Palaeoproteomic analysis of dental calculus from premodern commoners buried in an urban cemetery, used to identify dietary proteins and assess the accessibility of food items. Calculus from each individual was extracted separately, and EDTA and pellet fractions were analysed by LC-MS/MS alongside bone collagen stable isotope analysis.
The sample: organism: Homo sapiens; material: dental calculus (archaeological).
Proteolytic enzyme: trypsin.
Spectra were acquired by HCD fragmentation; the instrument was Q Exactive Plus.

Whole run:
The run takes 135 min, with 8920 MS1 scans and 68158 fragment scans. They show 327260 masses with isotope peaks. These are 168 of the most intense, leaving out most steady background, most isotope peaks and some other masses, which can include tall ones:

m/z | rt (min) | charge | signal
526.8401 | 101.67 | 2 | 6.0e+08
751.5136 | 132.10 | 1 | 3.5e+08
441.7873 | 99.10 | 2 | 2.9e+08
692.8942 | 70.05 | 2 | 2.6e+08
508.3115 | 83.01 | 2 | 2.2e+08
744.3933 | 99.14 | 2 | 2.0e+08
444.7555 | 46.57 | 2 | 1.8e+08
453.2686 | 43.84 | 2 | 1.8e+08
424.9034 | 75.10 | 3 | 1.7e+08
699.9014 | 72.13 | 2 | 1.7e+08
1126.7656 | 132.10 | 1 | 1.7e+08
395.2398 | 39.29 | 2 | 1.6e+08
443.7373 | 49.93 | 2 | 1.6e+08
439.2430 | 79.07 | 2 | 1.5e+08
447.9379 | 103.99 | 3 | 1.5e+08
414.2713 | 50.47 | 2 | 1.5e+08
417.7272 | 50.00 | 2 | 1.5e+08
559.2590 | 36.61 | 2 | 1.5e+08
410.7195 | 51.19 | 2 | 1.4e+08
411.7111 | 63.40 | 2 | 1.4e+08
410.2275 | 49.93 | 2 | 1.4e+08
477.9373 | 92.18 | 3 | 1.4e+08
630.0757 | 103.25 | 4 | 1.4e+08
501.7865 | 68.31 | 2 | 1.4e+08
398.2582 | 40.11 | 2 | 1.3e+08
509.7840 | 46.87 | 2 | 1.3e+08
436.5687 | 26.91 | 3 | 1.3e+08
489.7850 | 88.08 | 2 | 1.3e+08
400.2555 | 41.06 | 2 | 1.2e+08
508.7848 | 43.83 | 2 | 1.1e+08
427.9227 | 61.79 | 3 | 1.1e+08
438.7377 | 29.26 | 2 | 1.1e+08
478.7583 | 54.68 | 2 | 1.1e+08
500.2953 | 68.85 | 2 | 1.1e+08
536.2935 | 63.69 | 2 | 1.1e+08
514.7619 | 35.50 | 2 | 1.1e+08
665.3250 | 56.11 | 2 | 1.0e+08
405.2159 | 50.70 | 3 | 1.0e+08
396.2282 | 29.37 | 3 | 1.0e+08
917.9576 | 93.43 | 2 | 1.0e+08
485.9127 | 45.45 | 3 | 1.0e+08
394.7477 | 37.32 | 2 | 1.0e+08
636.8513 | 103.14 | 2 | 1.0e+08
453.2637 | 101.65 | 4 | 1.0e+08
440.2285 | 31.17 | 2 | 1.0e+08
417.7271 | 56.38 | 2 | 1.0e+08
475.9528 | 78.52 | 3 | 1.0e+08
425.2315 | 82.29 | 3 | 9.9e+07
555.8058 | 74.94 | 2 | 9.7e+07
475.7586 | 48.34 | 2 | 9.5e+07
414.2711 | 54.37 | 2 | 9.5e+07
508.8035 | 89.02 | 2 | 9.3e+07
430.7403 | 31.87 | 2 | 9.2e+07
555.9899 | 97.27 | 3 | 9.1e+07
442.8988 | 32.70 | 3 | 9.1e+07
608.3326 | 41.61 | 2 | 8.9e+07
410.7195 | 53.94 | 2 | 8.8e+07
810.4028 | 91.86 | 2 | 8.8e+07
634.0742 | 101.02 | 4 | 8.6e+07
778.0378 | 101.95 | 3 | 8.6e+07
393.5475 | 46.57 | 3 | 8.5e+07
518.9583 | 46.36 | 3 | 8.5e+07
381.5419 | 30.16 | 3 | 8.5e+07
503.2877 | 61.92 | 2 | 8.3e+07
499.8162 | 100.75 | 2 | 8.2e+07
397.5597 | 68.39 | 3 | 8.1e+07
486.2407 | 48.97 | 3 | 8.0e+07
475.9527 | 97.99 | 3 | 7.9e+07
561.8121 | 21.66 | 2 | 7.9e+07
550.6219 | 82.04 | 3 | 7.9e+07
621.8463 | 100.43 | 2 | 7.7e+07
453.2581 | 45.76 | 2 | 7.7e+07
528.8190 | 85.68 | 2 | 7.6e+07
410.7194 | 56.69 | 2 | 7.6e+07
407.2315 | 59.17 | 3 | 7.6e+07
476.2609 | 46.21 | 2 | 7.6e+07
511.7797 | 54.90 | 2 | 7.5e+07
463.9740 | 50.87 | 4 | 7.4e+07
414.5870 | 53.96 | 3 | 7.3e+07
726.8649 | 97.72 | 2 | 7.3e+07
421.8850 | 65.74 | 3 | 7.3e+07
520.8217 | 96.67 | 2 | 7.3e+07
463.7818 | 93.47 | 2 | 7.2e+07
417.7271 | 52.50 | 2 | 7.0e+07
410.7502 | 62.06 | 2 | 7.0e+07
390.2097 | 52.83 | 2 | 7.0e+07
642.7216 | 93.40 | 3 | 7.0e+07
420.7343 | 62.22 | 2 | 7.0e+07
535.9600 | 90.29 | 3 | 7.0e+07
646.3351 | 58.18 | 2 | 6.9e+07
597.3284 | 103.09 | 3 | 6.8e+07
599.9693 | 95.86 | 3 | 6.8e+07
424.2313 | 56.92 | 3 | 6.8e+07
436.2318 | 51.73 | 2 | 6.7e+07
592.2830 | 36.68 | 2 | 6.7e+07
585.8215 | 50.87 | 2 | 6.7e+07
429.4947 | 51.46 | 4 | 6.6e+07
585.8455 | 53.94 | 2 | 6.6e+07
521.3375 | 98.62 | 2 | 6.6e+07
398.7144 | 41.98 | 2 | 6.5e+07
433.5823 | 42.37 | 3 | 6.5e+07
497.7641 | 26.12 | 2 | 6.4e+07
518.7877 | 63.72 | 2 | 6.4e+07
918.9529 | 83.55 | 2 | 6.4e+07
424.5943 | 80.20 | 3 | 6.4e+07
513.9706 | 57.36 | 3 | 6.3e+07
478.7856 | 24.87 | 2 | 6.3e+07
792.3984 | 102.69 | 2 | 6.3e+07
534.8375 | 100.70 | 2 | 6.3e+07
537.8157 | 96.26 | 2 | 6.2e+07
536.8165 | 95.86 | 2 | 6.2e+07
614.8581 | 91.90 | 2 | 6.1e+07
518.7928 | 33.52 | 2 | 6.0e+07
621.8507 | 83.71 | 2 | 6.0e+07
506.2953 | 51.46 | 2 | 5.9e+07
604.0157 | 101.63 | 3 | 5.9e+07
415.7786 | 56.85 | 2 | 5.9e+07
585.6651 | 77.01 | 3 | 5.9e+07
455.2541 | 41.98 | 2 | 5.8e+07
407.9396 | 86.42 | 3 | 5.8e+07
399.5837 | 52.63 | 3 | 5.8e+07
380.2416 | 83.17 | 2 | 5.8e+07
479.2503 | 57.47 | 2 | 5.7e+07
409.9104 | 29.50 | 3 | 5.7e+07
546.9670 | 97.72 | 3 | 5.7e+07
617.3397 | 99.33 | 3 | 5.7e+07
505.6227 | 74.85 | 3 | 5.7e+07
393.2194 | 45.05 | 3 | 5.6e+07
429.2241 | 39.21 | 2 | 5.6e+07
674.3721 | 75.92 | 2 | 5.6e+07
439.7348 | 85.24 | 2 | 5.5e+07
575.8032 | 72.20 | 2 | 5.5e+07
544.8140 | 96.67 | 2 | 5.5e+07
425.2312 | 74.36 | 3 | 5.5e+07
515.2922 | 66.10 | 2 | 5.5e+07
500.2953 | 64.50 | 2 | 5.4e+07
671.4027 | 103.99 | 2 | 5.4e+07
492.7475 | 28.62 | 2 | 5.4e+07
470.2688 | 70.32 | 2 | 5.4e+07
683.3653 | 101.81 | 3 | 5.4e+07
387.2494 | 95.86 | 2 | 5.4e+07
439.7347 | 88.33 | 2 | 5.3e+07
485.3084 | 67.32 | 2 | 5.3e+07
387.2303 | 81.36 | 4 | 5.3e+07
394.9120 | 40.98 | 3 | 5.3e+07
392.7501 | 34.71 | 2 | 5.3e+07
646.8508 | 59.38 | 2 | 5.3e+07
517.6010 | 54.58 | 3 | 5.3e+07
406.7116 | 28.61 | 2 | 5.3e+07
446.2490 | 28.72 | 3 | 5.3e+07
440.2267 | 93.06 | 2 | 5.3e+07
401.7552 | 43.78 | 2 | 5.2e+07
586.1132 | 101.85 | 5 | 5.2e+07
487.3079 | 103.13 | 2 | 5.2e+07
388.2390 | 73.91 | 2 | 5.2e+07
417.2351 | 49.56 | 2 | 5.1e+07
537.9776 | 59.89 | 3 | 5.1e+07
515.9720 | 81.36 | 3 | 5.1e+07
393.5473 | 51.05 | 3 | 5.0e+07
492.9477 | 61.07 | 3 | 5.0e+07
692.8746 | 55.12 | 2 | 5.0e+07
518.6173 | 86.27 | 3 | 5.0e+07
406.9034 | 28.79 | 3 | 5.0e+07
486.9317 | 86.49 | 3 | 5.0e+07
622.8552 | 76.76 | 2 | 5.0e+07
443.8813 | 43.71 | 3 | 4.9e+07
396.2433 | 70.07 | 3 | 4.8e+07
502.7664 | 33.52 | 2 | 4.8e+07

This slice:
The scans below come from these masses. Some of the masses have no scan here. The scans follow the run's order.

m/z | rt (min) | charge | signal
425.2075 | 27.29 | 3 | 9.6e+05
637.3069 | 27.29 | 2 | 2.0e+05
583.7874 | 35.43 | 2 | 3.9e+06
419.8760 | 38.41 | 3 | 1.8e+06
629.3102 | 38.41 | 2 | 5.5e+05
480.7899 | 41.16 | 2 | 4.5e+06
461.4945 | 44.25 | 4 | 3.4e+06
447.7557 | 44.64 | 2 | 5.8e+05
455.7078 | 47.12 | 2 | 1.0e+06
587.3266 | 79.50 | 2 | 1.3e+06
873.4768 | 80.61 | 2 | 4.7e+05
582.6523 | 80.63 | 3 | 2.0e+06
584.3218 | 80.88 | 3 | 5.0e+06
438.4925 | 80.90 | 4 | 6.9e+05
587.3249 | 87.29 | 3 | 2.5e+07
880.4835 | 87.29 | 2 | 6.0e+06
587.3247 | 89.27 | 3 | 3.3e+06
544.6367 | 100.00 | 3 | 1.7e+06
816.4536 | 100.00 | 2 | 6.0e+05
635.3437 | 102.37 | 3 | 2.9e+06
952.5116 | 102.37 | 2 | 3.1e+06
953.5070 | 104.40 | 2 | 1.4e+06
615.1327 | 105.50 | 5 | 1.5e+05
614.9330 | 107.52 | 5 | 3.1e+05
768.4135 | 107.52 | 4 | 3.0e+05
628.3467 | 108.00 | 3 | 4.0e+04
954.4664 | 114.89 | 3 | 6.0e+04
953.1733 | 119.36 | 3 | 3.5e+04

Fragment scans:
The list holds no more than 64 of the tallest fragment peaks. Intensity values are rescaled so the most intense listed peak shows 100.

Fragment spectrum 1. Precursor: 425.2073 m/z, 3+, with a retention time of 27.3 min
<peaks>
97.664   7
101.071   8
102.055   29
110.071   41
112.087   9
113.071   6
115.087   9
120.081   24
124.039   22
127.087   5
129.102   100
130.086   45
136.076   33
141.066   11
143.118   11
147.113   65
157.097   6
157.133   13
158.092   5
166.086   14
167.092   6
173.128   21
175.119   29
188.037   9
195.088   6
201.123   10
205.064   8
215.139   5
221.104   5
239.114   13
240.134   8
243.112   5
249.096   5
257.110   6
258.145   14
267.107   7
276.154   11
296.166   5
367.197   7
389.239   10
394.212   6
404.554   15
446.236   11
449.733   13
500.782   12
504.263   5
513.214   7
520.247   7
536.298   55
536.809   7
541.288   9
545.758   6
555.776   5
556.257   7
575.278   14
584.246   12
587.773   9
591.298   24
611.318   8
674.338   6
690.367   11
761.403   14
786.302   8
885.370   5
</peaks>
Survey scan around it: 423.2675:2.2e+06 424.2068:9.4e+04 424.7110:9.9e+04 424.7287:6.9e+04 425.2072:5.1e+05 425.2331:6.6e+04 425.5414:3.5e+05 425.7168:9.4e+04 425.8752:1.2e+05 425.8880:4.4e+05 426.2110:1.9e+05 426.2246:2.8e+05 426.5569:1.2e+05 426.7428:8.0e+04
Peptide: VM[+15.9949]EHAVSDLEK - 0.99
Ions assigned: [(147.11, "y1"), (276.15, "y2"), (389.24, "y3"), (504.26, "y4"), (591.30, "y5"), (690.37, "y6"), (761.40, "y7"), (449.73, "y8++"), (587.77, "y10++"), (513.21, "b4"), (257.11, "b4++"), (584.25, "b5"), (885.37, "b8"), (129.10, "y1-H2O"), (130.09, "y1-NH3"), (258.15, "y2-H2O"), (555.78, "y10-CH4SO++"), (520.25, "b5-CH4SO"), (556.26, "a5"), (102.06, "immonium E"), (110.07, "immonium H")]

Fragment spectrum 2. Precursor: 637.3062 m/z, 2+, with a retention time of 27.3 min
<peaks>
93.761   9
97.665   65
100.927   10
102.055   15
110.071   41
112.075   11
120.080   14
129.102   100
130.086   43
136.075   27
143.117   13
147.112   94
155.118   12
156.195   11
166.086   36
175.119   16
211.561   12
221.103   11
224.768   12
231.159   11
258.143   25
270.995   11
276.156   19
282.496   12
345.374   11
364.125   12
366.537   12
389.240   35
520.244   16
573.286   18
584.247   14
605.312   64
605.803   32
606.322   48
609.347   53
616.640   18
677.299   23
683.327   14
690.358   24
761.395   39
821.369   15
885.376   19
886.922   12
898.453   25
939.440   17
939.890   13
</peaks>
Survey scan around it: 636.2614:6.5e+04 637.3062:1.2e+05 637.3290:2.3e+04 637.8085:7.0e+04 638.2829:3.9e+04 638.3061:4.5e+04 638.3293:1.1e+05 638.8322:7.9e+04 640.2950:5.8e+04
The same neutral mass as scan 1, in a different charge state and at about the same time. Shared peaks include scan 1's b5, b8, y1, y2, y3, y6 and y7.
Peptide: VM[+15.9949]EHAVSDLEK - 0.99
Ions assigned: [(147.11, "y1"), (276.16, "y2"), (389.24, "y3"), (690.36, "y6"), (761.40, "y7"), (898.45, "y8"), (584.25, "b5"), (683.33, "b6"), (885.38, "b8"), (129.10, "y1-H2O"), (130.09, "y1-NH3"), (258.14, "y2-H2O"), (573.29, "y5-H2O"), (605.31, "parent-CH4SO++"), (102.06, "immonium E"), (110.07, "immonium H")]

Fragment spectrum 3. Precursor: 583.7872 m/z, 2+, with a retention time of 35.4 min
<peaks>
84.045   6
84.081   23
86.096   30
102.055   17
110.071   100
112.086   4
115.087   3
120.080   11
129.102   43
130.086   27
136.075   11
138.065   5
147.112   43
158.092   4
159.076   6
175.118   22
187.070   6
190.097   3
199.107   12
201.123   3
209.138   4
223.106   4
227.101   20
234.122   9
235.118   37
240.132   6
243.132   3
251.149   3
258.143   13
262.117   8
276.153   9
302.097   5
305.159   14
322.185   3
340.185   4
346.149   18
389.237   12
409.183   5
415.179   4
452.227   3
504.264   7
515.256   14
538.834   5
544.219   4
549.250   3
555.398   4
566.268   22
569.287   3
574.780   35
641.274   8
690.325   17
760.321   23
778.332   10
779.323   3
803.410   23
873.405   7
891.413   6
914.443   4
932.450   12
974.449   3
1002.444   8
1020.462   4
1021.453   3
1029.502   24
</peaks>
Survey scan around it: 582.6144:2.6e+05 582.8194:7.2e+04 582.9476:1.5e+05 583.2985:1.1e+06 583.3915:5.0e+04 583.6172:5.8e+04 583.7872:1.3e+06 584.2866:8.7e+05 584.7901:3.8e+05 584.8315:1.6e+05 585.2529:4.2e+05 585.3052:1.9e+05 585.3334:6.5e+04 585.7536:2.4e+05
Peptide: HPEIGEDLEK - 0.99
Ions assigned: [(147.11, "y1"), (276.15, "y2"), (389.24, "y3"), (504.26, "y4"), (690.33, "y6"), (803.41, "y7"), (932.45, "y8"), (1029.50, "y9"), (515.26, "y9++"), (235.12, "b2"), (778.33, "b7"), (891.41, "b8"), (1020.46, "b9"), (129.10, "y1-H2O"), (130.09, "y1-NH3"), (258.14, "y2-H2O"), (914.44, "y8-H2O"), (346.15, "b3-H2O"), (760.32, "b7-H2O"), (873.41, "b8-H2O"), (1002.44, "b9-H2O"), (574.78, "parent-H2O++"), (159.08, "GE-CO internal"), (187.07, "GE internal"), (199.11, "PE-CO internal"), (227.10, "PE internal"), (243.13, "EI internal"), (302.10, "GED internal"), (340.19, "PEI internal"), (415.18, "IGED internal"), (641.27, "PEIGED internal"), (84.05, "immonium E-H2O"), (84.08, "immonium K-NH3"), (86.10, "immonium L/I"), (102.06, "immonium E"), (110.07, "immonium H")]

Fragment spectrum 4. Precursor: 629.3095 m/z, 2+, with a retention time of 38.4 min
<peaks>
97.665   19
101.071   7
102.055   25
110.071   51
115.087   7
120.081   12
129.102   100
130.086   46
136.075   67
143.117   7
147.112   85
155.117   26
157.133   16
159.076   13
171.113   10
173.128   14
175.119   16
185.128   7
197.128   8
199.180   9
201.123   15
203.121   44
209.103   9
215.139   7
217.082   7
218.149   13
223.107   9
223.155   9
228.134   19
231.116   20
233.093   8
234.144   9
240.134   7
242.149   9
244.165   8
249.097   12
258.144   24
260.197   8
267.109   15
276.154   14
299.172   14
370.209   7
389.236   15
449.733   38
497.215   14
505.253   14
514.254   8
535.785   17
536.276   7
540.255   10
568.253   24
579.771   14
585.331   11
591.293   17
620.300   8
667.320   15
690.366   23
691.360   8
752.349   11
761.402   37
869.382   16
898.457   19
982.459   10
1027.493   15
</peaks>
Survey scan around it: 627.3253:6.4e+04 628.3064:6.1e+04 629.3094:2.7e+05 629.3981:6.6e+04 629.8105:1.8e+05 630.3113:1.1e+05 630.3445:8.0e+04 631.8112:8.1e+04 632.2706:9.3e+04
Relative to scan 2, this peptide measures about 15.99 Da lighter. Recurring here: scan 2's y1, y2, y3, y6, y7 and y8. Moved by the same mass: scan 2's b5 to 568.25, b6 to 667.32, b8 to 869.38.
Peptide: VMEHAVSDLEK - 0.99
Ions assigned: [(147.11, "y1"), (276.15, "y2"), (389.24, "y3"), (591.29, "y5"), (690.37, "y6"), (761.40, "y7"), (898.46, "y8"), (449.73, "y8++"), (1027.49, "y9"), (514.25, "y9++"), (579.77, "y10++"), (231.12, "b2"), (497.22, "b4"), (568.25, "b5"), (667.32, "b6"), (869.38, "b8"), (982.46, "b9"), (129.10, "y1-H2O"), (130.09, "y1-NH3"), (258.14, "y2-H2O"), (505.25, "y9-H2O++"), (203.12, "a2"), (540.26, "a5"), (620.30, "parent-H2O++"), (143.12, "AV-CO internal"), (171.11, "AV internal"), (209.10, "HA internal"), (249.10, "EH-H2O internal"), (267.11, "EH internal"), (102.06, "immonium E"), (110.07, "immonium H")]

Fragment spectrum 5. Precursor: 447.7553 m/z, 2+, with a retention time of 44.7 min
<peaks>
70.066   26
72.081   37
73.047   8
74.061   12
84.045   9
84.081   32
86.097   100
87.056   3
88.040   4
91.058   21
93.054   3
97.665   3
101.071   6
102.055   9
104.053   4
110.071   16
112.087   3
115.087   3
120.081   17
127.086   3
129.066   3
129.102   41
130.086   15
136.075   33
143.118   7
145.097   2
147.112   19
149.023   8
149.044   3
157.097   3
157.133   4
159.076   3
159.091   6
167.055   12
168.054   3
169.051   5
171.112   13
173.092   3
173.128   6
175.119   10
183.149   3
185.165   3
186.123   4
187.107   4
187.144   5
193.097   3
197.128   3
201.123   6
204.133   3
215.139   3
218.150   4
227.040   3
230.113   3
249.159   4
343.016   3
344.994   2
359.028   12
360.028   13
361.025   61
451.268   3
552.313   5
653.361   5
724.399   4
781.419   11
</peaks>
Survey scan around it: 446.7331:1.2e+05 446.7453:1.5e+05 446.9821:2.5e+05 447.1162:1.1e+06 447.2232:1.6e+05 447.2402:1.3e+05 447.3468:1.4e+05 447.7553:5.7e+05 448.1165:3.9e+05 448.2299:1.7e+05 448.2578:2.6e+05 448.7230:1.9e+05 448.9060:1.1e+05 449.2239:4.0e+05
Peptide: LGATTYIR - 0.99
Ions assigned: [(175.12, "y1"), (451.27, "y3"), (552.31, "y4"), (653.36, "y5"), (724.40, "y6"), (781.42, "y7"), (171.11, "b2"), (143.12, "a2"), (230.11, "GAT internal"), (74.06, "immonium T"), (86.10, "immonium L/I"), (112.09, "immonium R-NH3"), (136.08, "immonium Y")]

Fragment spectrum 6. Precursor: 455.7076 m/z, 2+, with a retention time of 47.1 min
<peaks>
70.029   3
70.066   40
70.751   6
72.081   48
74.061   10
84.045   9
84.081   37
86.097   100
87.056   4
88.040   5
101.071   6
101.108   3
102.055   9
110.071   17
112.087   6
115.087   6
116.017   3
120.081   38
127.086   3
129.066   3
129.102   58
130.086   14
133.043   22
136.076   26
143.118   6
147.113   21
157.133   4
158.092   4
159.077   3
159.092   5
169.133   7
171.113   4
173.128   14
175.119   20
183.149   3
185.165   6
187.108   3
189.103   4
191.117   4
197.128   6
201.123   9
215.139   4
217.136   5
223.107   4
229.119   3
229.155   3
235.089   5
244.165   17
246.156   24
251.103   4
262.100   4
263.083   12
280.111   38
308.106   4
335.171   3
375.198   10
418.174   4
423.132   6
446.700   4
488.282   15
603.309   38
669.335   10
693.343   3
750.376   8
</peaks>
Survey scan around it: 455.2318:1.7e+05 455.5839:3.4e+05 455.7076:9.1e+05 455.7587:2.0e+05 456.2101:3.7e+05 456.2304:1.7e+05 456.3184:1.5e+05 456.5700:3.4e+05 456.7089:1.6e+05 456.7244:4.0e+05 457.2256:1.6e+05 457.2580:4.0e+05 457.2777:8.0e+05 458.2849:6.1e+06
Peptide: C[+57.0215]FDIEAR - 0.99
Ions assigned: [(175.12, "y1"), (246.16, "y2"), (375.20, "y3"), (488.28, "y4"), (603.31, "y5"), (750.38, "y6"), (308.11, "b2"), (423.13, "b3"), (158.09, "y1-NH3"), (133.04, "a1"), (280.11, "a2"), (446.70, "parent-H2O++"), (84.05, "immonium E-H2O"), (86.10, "immonium L/I"), (88.04, "immonium D"), (102.06, "immonium E"), (112.09, "immonium R-NH3"), (120.08, "immonium F")]

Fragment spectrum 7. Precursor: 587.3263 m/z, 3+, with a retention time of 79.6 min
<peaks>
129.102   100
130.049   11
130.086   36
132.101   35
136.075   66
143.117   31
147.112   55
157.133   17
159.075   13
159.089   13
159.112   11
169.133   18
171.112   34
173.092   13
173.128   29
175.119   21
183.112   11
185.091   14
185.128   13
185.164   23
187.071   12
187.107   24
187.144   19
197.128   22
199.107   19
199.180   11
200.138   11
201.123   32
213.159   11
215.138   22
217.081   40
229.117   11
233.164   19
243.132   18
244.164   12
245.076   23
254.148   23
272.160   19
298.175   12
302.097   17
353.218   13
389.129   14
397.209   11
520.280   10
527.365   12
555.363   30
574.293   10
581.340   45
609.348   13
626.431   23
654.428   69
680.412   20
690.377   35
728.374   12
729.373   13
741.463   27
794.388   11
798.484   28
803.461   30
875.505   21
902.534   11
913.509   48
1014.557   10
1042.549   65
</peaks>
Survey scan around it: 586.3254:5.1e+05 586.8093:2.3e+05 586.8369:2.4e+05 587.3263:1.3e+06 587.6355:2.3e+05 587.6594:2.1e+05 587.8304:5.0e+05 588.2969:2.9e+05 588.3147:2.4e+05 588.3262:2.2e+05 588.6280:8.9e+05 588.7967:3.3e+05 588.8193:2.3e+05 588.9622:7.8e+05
Peptide: unidentified

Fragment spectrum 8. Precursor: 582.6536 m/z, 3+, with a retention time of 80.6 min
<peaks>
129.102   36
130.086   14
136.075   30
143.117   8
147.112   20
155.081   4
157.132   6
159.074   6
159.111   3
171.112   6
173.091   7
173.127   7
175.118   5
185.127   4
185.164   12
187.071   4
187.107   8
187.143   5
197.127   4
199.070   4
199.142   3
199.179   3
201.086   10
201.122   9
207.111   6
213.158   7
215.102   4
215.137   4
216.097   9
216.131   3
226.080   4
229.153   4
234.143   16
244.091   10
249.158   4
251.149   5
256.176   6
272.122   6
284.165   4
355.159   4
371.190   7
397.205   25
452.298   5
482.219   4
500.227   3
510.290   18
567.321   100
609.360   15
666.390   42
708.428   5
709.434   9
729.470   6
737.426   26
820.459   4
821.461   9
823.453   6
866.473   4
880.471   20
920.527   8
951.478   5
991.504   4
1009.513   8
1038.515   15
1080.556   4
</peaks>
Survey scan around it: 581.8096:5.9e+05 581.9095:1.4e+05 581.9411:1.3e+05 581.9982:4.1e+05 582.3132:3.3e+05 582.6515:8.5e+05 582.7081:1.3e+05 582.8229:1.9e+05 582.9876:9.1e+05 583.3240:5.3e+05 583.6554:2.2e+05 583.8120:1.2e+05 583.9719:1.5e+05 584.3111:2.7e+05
Peptide: RVPVDVAEGDVVIYSK - 0.99
Ions assigned: [(147.11, "y1"), (234.14, "y2"), (397.21, "y3"), (510.29, "y4"), (609.36, "y5"), (708.43, "y6"), (823.45, "y7"), (880.47, "y8"), (1009.51, "y9"), (1080.56, "y10"), (256.18, "b2"), (452.30, "b4"), (567.32, "b5"), (284.17, "b5++"), (666.39, "b6"), (737.43, "b7"), (866.47, "b8"), (1038.52, "b10"), (129.10, "y1-H2O"), (130.09, "y1-NH3"), (216.13, "y2-H2O"), (991.50, "y9-H2O"), (709.43, "a7"), (143.12, "VA-CO internal"), (159.07, "EG-CO internal"), (171.11, "VA internal"), (173.09, "AE-CO internal"), (185.16, "VI-CO internal"), (187.07, "EG internal"), (187.11, "VD-CO internal"), (197.13, "VP internal"), (199.14, "VV internal"), (201.09, "AE internal"), (213.16, "VI internal"), (215.10, "VD internal"), (272.12, "GDV internal"), (371.19, "GDVV internal"), (136.08, "immonium Y")]

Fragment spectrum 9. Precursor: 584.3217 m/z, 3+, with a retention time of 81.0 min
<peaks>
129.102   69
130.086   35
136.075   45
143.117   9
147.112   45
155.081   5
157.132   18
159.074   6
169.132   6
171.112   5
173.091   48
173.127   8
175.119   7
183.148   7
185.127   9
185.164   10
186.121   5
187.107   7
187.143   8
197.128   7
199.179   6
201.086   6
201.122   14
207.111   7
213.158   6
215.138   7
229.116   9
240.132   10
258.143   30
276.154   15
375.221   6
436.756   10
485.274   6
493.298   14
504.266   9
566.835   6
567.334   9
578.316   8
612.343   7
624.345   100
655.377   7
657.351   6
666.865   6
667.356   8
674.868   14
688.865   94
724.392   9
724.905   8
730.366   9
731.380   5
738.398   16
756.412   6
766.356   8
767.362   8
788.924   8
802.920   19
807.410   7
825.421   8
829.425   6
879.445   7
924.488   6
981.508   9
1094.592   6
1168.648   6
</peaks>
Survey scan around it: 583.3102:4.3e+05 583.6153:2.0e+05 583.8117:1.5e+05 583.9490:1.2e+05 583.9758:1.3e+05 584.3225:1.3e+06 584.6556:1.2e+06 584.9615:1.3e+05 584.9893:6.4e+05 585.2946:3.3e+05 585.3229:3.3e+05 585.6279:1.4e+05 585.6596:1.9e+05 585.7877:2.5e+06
Peptide: RRPYTVVLFDEVEK - 0.99
Ions assigned: [(147.11, "y1"), (276.15, "y2"), (375.22, "y3"), (504.27, "y4"), (766.36, "y6"), (879.45, "y7"), (436.76, "b7++"), (493.30, "b8++"), (566.84, "b9++"), (624.35, "b10++"), (688.87, "b11++"), (738.40, "b12++"), (802.92, "b13++"), (129.10, "y1-H2O"), (130.09, "y1-NH3"), (258.14, "y2-H2O"), (788.92, "y13-H2O++"), (756.41, "b6-NH3"), (578.32, "parent-H2O+++"), (173.13, "TV-CO internal"), (185.16, "VL-CO internal"), (201.12, "TV internal"), (213.16, "VL internal"), (229.12, "EV internal"), (136.08, "immonium Y")]

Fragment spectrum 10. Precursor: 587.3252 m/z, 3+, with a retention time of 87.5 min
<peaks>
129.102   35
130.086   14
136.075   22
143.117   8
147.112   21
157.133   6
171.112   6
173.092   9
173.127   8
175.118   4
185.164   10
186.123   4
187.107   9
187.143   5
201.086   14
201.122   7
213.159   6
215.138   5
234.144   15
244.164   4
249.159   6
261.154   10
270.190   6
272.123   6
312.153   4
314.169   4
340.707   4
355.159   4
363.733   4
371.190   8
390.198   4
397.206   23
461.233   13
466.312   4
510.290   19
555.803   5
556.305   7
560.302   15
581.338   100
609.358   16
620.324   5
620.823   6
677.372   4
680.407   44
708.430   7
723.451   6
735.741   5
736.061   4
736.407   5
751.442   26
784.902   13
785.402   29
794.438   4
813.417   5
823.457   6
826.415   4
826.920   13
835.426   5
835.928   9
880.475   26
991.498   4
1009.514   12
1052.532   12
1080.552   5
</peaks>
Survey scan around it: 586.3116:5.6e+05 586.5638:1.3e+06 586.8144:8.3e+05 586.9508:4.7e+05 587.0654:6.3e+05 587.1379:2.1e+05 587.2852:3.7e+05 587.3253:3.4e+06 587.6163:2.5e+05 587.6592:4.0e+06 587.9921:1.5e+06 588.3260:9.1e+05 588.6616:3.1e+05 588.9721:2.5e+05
Against scan 8, the neutral mass is about 14.01 Da heavier. Recurring here: that scan's y2, y3, y4, y5, y6, y7, y9 and y10. Moved by the same mass: scan 8's b2 to 270.19, b4 to 466.31, b5 to 581.34, b6 to 680.41, b7 to 751.44.
Peptide: R[+14.0157]VPVDVAEGDVVIYSK - 0.85
Ions assigned: [(147.11, "y1"), (234.14, "y2"), (397.21, "y3"), (510.29, "y4"), (609.36, "y5"), (708.43, "y6"), (823.46, "y7"), (1009.51, "y9"), (1080.55, "y10"), (270.19, "b2"), (466.31, "b4"), (581.34, "b5"), (680.41, "b6"), (340.71, "b6++"), (751.44, "b7"), (1052.53, "b10"), (129.10, "y1-H2O"), (130.09, "y1-NH3"), (991.50, "y9-H2O"), (175.12, "b3-H2O++"), (723.45, "a7"), (880.48, "parent++"), (143.12, "VA-CO internal"), (171.11, "VA internal"), (173.09, "AE-CO internal"), (185.16, "VI-CO internal"), (201.09, "AE internal"), (213.16, "VI internal"), (272.12, "GDV internal"), (312.15, "PVD internal"), (314.17, "VDV internal"), (371.19, "GDVV internal"), (136.08, "immonium Y")]

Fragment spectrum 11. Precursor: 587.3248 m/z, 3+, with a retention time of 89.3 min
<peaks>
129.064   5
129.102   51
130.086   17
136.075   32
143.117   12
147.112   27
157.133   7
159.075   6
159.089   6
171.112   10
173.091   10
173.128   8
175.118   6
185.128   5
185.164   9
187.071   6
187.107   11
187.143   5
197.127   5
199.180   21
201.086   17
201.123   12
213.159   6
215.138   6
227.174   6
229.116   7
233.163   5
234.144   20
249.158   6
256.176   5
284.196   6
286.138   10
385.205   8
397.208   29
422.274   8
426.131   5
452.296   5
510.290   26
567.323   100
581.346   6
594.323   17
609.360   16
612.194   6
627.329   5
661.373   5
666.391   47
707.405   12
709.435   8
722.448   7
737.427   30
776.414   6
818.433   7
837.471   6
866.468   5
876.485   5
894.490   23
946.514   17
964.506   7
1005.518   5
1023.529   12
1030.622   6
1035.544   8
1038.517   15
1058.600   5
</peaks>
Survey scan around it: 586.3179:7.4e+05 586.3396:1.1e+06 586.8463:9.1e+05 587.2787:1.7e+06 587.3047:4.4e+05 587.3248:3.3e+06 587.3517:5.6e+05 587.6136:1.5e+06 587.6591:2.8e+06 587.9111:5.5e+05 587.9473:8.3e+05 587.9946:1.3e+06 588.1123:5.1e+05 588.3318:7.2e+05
Peptide: unknown

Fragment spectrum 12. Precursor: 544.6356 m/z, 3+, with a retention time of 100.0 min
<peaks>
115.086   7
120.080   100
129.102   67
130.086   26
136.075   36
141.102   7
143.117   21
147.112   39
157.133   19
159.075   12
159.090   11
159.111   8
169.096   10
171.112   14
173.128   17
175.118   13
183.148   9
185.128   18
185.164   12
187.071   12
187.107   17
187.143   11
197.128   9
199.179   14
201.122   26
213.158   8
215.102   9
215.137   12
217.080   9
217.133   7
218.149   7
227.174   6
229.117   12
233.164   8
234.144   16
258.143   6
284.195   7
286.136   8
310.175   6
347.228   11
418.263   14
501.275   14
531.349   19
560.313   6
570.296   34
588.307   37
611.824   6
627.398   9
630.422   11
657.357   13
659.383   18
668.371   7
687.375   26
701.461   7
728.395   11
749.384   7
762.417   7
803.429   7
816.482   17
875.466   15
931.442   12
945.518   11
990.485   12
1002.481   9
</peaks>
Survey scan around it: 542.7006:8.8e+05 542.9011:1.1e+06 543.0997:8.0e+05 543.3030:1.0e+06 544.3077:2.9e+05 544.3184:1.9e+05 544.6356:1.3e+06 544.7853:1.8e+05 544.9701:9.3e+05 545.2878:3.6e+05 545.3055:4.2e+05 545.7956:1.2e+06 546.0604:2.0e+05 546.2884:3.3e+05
Peptide: RSSGLSVEDAVLALSK - 0.99
Ions assigned: [(147.11, "y1"), (234.14, "y2"), (347.23, "y3"), (418.26, "y4"), (531.35, "y5"), (630.42, "y6"), (701.46, "y7"), (816.48, "y8"), (945.52, "y9"), (501.28, "b5"), (588.31, "b6"), (687.38, "b7"), (931.44, "b9"), (1002.48, "b10"), (129.10, "y1-H2O"), (130.09, "y1-NH3"), (201.12, "y4-NH3++"), (570.30, "b6-H2O"), (560.31, "a6"), (659.38, "a7"), (258.14, "SGL internal"), (284.20, "AVL internal"), (286.14, "DAV internal")]

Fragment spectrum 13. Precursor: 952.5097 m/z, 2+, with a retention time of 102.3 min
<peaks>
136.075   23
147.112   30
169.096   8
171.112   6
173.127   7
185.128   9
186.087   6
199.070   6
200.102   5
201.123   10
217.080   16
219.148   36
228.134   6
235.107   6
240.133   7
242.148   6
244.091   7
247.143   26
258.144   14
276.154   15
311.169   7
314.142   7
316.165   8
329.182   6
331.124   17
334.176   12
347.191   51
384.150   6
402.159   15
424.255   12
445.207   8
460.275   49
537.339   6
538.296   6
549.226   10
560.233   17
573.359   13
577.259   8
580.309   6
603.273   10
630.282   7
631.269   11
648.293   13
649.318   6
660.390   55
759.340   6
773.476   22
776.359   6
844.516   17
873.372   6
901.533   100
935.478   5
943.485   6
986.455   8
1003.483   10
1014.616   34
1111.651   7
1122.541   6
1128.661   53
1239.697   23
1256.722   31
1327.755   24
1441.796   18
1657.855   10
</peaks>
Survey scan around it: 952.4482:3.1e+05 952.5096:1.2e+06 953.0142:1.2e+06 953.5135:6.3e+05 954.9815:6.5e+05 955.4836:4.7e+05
Peptide: VFSENAQNLGAISIIAEK - 0.99
Ions assigned: [(147.11, "y1"), (276.15, "y2"), (347.19, "y3"), (460.28, "y4"), (573.36, "y5"), (660.39, "y6"), (773.48, "y7"), (844.52, "y8"), (901.53, "y9"), (1014.62, "y10"), (1128.66, "y11"), (1256.72, "y12"), (1327.76, "y13"), (1441.80, "y14"), (247.14, "b2"), (334.18, "b3"), (577.26, "b5"), (648.29, "b6"), (776.36, "b7"), (1003.48, "b9"), (258.14, "y2-H2O"), (329.18, "y3-H2O"), (1239.70, "y12-NH3"), (316.17, "b3-H2O"), (445.21, "b4-H2O"), (560.23, "b5-NH3"), (630.28, "b6-H2O"), (631.27, "b6-NH3"), (873.37, "b8-NH3"), (986.46, "b9-NH3"), (219.15, "a2"), (171.11, "LG internal"), (173.13, "IS-CO internal"), (185.13, "AI internal"), (186.09, "NA internal"), (199.07, "SE-H2O internal"), (200.10, "AQ internal"), (201.12, "IS internal"), (217.08, "SE internal"), (228.13, "NL internal"), (235.11, "FS internal"), (242.15, "LGA internal"), (244.09, "EN internal"), (331.12, "SEN internal"), (402.16, "SENA internal")]

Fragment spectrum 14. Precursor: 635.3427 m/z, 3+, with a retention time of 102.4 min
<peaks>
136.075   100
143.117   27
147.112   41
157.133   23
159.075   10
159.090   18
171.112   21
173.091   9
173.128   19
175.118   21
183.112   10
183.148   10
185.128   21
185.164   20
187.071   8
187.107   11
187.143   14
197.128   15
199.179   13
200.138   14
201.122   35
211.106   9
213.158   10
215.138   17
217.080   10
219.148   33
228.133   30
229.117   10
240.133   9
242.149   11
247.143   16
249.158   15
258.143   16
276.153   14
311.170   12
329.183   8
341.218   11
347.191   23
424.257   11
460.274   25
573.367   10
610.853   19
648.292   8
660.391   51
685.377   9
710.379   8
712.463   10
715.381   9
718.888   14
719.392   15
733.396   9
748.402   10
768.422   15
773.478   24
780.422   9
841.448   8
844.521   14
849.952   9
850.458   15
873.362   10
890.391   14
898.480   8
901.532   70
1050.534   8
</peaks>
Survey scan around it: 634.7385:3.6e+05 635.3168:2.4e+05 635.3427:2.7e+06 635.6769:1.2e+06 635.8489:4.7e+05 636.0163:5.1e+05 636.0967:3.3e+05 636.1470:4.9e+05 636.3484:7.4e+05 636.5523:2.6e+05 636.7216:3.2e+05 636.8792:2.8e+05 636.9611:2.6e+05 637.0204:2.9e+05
Same neutral mass as scan 13, in a different charge state and at about the same time. Shared peaks include scan 13's y2, y3, y4, y5, y6, y7, y8 and y9.
Peptide: VFSENAQNLGAISIIAEK - 0.99
Ions assigned: [(147.11, "y1"), (276.15, "y2"), (347.19, "y3"), (460.27, "y4"), (573.37, "y5"), (660.39, "y6"), (773.48, "y7"), (844.52, "y8"), (901.53, "y9"), (247.14, "b2"), (648.29, "b6"), (890.39, "b8"), (258.14, "y2-H2O"), (329.18, "y3-H2O"), (873.36, "b8-NH3"), (219.15, "a2"), (242.15, "LGA internal")]

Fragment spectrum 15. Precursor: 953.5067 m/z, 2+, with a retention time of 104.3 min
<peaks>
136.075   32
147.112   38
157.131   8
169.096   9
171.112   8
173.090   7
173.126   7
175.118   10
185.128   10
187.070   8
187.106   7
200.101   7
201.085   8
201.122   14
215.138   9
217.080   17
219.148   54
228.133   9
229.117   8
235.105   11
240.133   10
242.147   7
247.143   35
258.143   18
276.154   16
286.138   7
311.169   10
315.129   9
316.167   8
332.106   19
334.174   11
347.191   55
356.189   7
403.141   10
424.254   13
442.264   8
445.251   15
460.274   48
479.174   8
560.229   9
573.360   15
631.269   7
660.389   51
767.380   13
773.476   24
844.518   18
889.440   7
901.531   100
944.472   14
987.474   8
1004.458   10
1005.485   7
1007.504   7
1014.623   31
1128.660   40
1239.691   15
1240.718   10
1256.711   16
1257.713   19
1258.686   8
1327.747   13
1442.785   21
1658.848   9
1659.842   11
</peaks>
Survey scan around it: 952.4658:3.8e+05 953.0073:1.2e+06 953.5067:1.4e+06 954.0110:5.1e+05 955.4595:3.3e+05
Peptide: VFSEN[+0.9840]AQNLGAISIIAEK at M+1 - 0.90
Ions assigned: [(147.11, "y1"), (276.15, "y2"), (347.19, "y3"), (460.27, "y4"), (573.36, "y5"), (660.39, "y6"), (773.48, "y7"), (844.52, "y8"), (901.53, "y9"), (1014.62, "y10"), (1128.66, "y11"), (1256.71, "y12"), (1327.75, "y13"), (1442.79, "y14"), (1658.85, "y16"), (247.14, "b2"), (334.17, "b3"), (1004.46, "b9"), (258.14, "y2-H2O"), (442.26, "y4-H2O"), (1239.69, "y12-NH3"), (316.17, "b3-H2O"), (560.23, "b5-H2O"), (631.27, "b6-H2O"), (219.15, "a2"), (944.47, "parent-NH3++"), (157.13, "AI-CO internal"), (171.11, "LG internal"), (173.09, "AE-CO internal"), (173.13, "IS-CO internal"), (185.13, "AI internal"), (187.07, "N[+0.9840]A internal"), (200.10, "AQ internal"), (201.09, "AE internal"), (201.12, "IS internal"), (217.08, "SE internal"), (228.13, "NL internal"), (235.11, "FS internal"), (242.15, "LGA internal"), (315.13, "N[+0.9840]AQ internal"), (332.11, "SEN[+0.9840] internal"), (356.19, "QNL internal"), (403.14, "SEN[+0.9840]A internal"), (479.17, "FSEN[+0.9840] internal"), (1257.71, "y12 isotope"), (1659.84, "y16 isotope")]

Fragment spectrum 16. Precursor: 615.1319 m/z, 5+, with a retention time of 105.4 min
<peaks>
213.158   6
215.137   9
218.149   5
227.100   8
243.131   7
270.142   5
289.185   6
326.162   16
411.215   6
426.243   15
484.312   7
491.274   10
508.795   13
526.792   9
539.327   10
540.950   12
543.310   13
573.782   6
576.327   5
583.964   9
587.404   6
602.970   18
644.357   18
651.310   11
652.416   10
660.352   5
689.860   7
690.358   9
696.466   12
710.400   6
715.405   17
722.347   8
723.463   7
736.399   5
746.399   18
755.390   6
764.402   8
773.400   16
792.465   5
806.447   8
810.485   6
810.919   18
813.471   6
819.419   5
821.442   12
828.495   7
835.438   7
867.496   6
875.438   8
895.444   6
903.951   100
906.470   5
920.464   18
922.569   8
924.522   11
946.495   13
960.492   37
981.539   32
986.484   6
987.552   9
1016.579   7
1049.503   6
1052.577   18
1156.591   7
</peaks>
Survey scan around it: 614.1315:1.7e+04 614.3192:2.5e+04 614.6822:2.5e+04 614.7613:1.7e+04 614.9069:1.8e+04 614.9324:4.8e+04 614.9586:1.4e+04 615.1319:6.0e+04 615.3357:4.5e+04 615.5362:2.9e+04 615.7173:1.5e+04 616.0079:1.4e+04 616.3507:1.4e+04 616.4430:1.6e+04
Peptide: HRIEDAVSATRAAIEEGIVAGGGSALIHAAK at M+1 - 0.99
Ions assigned: [(218.15, "y2"), (289.19, "y3"), (426.24, "y4"), (539.33, "y5"), (652.42, "y6"), (810.49, "y8"), (867.50, "y9"), (924.52, "y10"), (981.54, "y11"), (491.27, "y11++"), (1052.58, "y12"), (526.79, "y12++"), (576.33, "y13++"), (651.31, "b5"), (326.16, "b5++"), (722.35, "b6"), (411.22, "b7++"), (689.86, "b13++"), (746.40, "b14++"), (810.92, "b15++"), (540.95, "b15+++"), (875.44, "b16++"), (583.96, "b16+++"), (903.95, "b17++"), (602.97, "b17+++"), (960.49, "b18++"), (792.47, "y8-H2O"), (895.44, "b17-NH3++"), (213.16, "IV internal"), (215.14, "IE-CO internal"), (243.13, "IE internal"), (690.36, "b13++ isotope")]

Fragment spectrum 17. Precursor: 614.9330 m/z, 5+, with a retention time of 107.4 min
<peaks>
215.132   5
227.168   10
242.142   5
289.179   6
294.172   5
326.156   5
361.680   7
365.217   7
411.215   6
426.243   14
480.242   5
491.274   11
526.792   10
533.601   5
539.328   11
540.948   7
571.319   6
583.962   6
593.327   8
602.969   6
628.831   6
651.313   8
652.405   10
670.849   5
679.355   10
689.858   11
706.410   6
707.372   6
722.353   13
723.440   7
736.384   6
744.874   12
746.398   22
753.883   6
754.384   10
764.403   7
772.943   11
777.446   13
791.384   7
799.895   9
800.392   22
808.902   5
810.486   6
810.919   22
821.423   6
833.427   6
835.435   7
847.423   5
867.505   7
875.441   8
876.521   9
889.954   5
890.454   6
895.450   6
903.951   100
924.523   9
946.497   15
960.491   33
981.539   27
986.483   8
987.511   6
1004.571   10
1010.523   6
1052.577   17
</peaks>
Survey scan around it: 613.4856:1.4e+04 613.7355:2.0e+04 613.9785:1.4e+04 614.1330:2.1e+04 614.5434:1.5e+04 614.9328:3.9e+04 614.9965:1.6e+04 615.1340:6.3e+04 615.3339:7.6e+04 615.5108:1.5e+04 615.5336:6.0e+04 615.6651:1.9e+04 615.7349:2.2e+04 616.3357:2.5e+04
Peptide: HRIEDAVSATRAAIEEGIVAGGGSALIHAAK - 0.99
Ions assigned: [(426.24, "y4"), (539.33, "y5"), (652.41, "y6"), (723.44, "y7"), (810.49, "y8"), (867.51, "y9"), (924.52, "y10"), (981.54, "y11"), (491.27, "y11++"), (1052.58, "y12"), (526.79, "y12++"), (651.31, "b5"), (722.35, "b6"), (361.68, "b6++"), (821.42, "b7"), (411.22, "b7++"), (689.86, "b13++"), (746.40, "b14++"), (810.92, "b15++"), (540.95, "b15+++"), (875.44, "b16++"), (583.96, "b16+++"), (903.95, "b17++"), (602.97, "b17+++"), (960.49, "b18++"), (754.38, "b23+++"), (706.41, "y7-NH3")]

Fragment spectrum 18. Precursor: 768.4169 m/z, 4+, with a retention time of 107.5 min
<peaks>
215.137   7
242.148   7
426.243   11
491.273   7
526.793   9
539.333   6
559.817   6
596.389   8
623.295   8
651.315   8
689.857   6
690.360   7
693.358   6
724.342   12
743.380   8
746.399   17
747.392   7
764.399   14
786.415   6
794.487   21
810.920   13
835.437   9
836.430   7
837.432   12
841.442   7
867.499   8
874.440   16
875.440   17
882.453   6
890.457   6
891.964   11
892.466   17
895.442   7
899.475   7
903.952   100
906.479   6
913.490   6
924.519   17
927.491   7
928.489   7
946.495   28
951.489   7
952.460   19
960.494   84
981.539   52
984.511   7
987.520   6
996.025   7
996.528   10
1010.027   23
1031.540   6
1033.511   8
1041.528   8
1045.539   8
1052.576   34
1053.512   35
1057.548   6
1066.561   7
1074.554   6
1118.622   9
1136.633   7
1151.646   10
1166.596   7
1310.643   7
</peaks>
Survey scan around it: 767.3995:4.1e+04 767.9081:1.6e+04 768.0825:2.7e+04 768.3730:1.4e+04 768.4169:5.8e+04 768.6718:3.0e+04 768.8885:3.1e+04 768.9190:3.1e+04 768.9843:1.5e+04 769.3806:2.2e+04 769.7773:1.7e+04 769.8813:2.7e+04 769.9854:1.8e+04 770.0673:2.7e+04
The same neutral mass as scan 17, in a different charge state and at about the same time. Recurring here: scan 17's b18++, y4, y9, y10, y11, y11++, y12 and y12++.
Peptide: HRIEDAVSATRAAIEEGIVAGGGSALIHAAK - 0.90
Ions assigned: [(426.24, "y4"), (867.50, "y9"), (924.52, "y10"), (981.54, "y11"), (491.27, "y11++"), (1052.58, "y12"), (526.79, "y12++"), (1151.65, "y13"), (651.32, "b5"), (689.86, "b13++"), (746.40, "b14++"), (810.92, "b15++"), (875.44, "b16++"), (903.95, "b17++"), (960.49, "b18++"), (1010.03, "b19++"), (1045.54, "b20++"), (895.44, "b17-NH3++"), (951.49, "b18-H2O++"), (690.36, "b13++ isotope")]

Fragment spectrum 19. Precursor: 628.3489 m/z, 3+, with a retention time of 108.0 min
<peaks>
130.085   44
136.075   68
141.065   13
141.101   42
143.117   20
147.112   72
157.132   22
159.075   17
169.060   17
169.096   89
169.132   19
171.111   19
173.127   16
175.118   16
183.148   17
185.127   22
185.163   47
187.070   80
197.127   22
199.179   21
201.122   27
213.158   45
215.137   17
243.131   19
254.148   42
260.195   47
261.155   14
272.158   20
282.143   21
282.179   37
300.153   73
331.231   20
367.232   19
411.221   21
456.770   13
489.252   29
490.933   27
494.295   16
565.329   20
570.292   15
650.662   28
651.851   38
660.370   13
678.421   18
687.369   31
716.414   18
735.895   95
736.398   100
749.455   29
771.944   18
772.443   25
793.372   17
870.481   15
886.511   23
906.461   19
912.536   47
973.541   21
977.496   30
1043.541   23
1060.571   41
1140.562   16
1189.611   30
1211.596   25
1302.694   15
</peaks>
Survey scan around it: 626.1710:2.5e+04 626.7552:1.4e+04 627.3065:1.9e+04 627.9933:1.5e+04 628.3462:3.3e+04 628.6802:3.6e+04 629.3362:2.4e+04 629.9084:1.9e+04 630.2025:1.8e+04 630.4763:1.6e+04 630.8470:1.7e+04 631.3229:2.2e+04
Peptide: EGIIPALESSHALAYALK - 0.99
Ions assigned: [(147.11, "y1"), (260.20, "y2"), (331.23, "y3"), (494.30, "y4"), (565.33, "y5"), (749.46, "y7"), (886.51, "y8"), (973.54, "y9"), (1060.57, "y10"), (1189.61, "y11"), (1302.69, "y12"), (651.85, "y12++"), (687.37, "y13++"), (735.90, "y14++"), (187.07, "b2"), (300.15, "b3"), (130.09, "y1-NH3"), (1043.54, "y10-NH3"), (169.06, "b2-H2O"), (282.14, "b3-H2O"), (159.08, "a2"), (272.16, "a3"), (141.10, "PA-CO internal"), (143.12, "GI-CO internal"), (157.13, "AL-CO internal"), (169.10, "PA internal"), (171.11, "GI internal"), (185.13, "AL internal"), (215.14, "LE-CO internal"), (243.13, "LE internal"), (282.18, "IPA internal"), (411.22, "PALE internal"), (136.08, "immonium Y"), (736.40, "y14++ isotope")]

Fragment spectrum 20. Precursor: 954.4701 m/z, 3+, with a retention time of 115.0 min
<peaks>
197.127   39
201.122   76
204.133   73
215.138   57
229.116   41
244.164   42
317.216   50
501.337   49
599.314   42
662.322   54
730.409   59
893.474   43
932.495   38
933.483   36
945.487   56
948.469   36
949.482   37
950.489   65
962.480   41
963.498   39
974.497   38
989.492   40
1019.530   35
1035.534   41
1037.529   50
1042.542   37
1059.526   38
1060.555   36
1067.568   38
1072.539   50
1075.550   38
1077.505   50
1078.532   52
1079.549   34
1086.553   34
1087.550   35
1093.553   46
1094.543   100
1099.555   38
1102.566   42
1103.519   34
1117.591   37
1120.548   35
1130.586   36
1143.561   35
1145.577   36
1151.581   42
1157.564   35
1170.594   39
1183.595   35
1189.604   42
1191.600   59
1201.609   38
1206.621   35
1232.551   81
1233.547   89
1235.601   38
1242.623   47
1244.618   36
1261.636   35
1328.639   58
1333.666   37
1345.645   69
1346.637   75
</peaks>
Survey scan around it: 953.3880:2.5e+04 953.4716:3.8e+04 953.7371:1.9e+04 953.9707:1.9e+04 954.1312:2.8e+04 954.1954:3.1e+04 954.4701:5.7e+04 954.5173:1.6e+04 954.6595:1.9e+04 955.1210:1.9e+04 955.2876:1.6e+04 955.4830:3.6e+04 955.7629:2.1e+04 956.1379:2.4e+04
Peptide: YITHFPETNEIWSFGSGYGGN[+0.9840]ALLGK at M+2 - 0.90
Ions assigned: [(204.13, "y2"), (317.22, "y3"), (501.34, "y5"), (730.41, "y8"), (893.47, "y9"), (950.49, "y10"), (1037.53, "y11"), (1094.54, "y12"), (1328.64, "y14"), (662.32, "b5"), (1103.52, "b9"), (1232.55, "b10"), (1345.65, "b11"), (1019.53, "y11-H2O"), (1077.51, "y12-NH3"), (1233.55, "b10 isotope"), (1346.64, "b11 isotope")]

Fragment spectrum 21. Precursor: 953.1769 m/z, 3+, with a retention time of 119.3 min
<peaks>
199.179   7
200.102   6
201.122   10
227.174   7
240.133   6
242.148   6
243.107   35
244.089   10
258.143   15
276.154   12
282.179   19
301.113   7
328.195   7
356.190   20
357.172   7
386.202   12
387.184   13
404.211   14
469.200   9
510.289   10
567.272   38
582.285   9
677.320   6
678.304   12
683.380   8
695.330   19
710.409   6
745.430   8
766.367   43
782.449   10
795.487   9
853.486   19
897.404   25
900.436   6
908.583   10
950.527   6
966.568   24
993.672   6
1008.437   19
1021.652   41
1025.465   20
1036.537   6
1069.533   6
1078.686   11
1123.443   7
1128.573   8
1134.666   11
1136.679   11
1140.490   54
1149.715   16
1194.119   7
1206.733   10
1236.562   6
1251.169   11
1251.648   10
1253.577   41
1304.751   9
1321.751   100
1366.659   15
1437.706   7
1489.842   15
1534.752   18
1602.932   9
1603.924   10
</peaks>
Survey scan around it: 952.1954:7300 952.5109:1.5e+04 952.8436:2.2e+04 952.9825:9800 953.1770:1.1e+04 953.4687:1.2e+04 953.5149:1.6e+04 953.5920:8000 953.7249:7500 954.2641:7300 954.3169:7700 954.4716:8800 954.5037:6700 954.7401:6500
Peptide: NAGLLAVRILGAGDPALLDQMAQYQEK at M+2 - 0.99
Ions assigned: [(276.15, "y2"), (404.21, "y3"), (567.27, "y4"), (695.33, "y5"), (766.37, "y6"), (897.40, "y7"), (1025.47, "y8"), (1140.49, "y9"), (1253.58, "y10"), (1366.66, "y11"), (1437.71, "y12"), (1534.75, "y13"), (1194.12, "y22++"), (243.11, "b3"), (356.19, "b4"), (795.49, "b8"), (1021.65, "b10"), (1078.69, "b11"), (1149.72, "b12"), (1206.73, "b13"), (1321.75, "b14"), (1489.84, "b16"), (745.43, "b16++"), (1602.93, "b17"), (258.14, "y2-H2O"), (386.20, "y3-H2O"), (387.18, "y3-NH3"), (677.32, "y5-H2O"), (678.30, "y5-NH3"), (1008.44, "y8-NH3"), (1236.56, "y10-NH3"), (1304.75, "b14-NH3"), (328.20, "a4"), (199.18, "LL-CO internal"), (200.10, "AQ internal"), (227.17, "LL internal"), (242.15, "AGL internal"), (244.09, "DQ internal"), (282.18, "PAL internal"), (301.11, "GAGD internal"), (357.17, "LDQ internal"), (510.29, "PALLD internal"), (1603.92, "b17 isotope")]

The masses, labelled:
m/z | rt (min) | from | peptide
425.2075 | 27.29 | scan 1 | VM[+15.9949]EHAVSDLEK
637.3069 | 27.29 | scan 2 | VM[+15.9949]EHAVSDLEK
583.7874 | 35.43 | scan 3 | HPEIGEDLEK
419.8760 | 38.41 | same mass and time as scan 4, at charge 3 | VMEHAVSDLEK
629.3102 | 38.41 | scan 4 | VMEHAVSDLEK
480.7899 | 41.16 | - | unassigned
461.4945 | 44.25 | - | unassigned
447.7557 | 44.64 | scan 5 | LGATTYIR
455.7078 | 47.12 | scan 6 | C[+57.0215]FDIEAR
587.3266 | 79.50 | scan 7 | unassigned
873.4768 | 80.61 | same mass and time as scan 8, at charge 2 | RVPVDVAEGDVVIYSK
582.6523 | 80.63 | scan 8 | RVPVDVAEGDVVIYSK
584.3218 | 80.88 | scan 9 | RRPYTVVLFDEVEK
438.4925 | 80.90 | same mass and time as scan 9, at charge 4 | RRPYTVVLFDEVEK
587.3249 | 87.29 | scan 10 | R[+14.0157]VPVDVAEGDVVIYSK
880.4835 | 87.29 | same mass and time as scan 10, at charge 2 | R[+14.0157]VPVDVAEGDVVIYSK
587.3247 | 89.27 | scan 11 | unassigned
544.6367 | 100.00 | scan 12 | RSSGLSVEDAVLALSK
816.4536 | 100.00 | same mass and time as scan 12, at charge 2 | RSSGLSVEDAVLALSK
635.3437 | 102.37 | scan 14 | VFSENAQNLGAISIIAEK
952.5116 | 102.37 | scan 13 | VFSENAQNLGAISIIAEK
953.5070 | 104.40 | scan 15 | VFSEN[+0.9840]AQNLGAISIIAEK at M+1
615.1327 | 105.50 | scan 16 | HRIEDAVSATRAAIEEGIVAGGGSALIHAAK at M+1
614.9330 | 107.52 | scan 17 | HRIEDAVSATRAAIEEGIVAGGGSALIHAAK
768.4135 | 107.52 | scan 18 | HRIEDAVSATRAAIEEGIVAGGGSALIHAAK
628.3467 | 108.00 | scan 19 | EGIIPALESSHALAYALK
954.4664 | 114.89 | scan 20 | YITHFPETNEIWSFGSGYGGN[+0.9840]ALLGK at M+2
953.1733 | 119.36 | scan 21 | NAGLLAVRILGAGDPALLDQMAQYQEK at M+2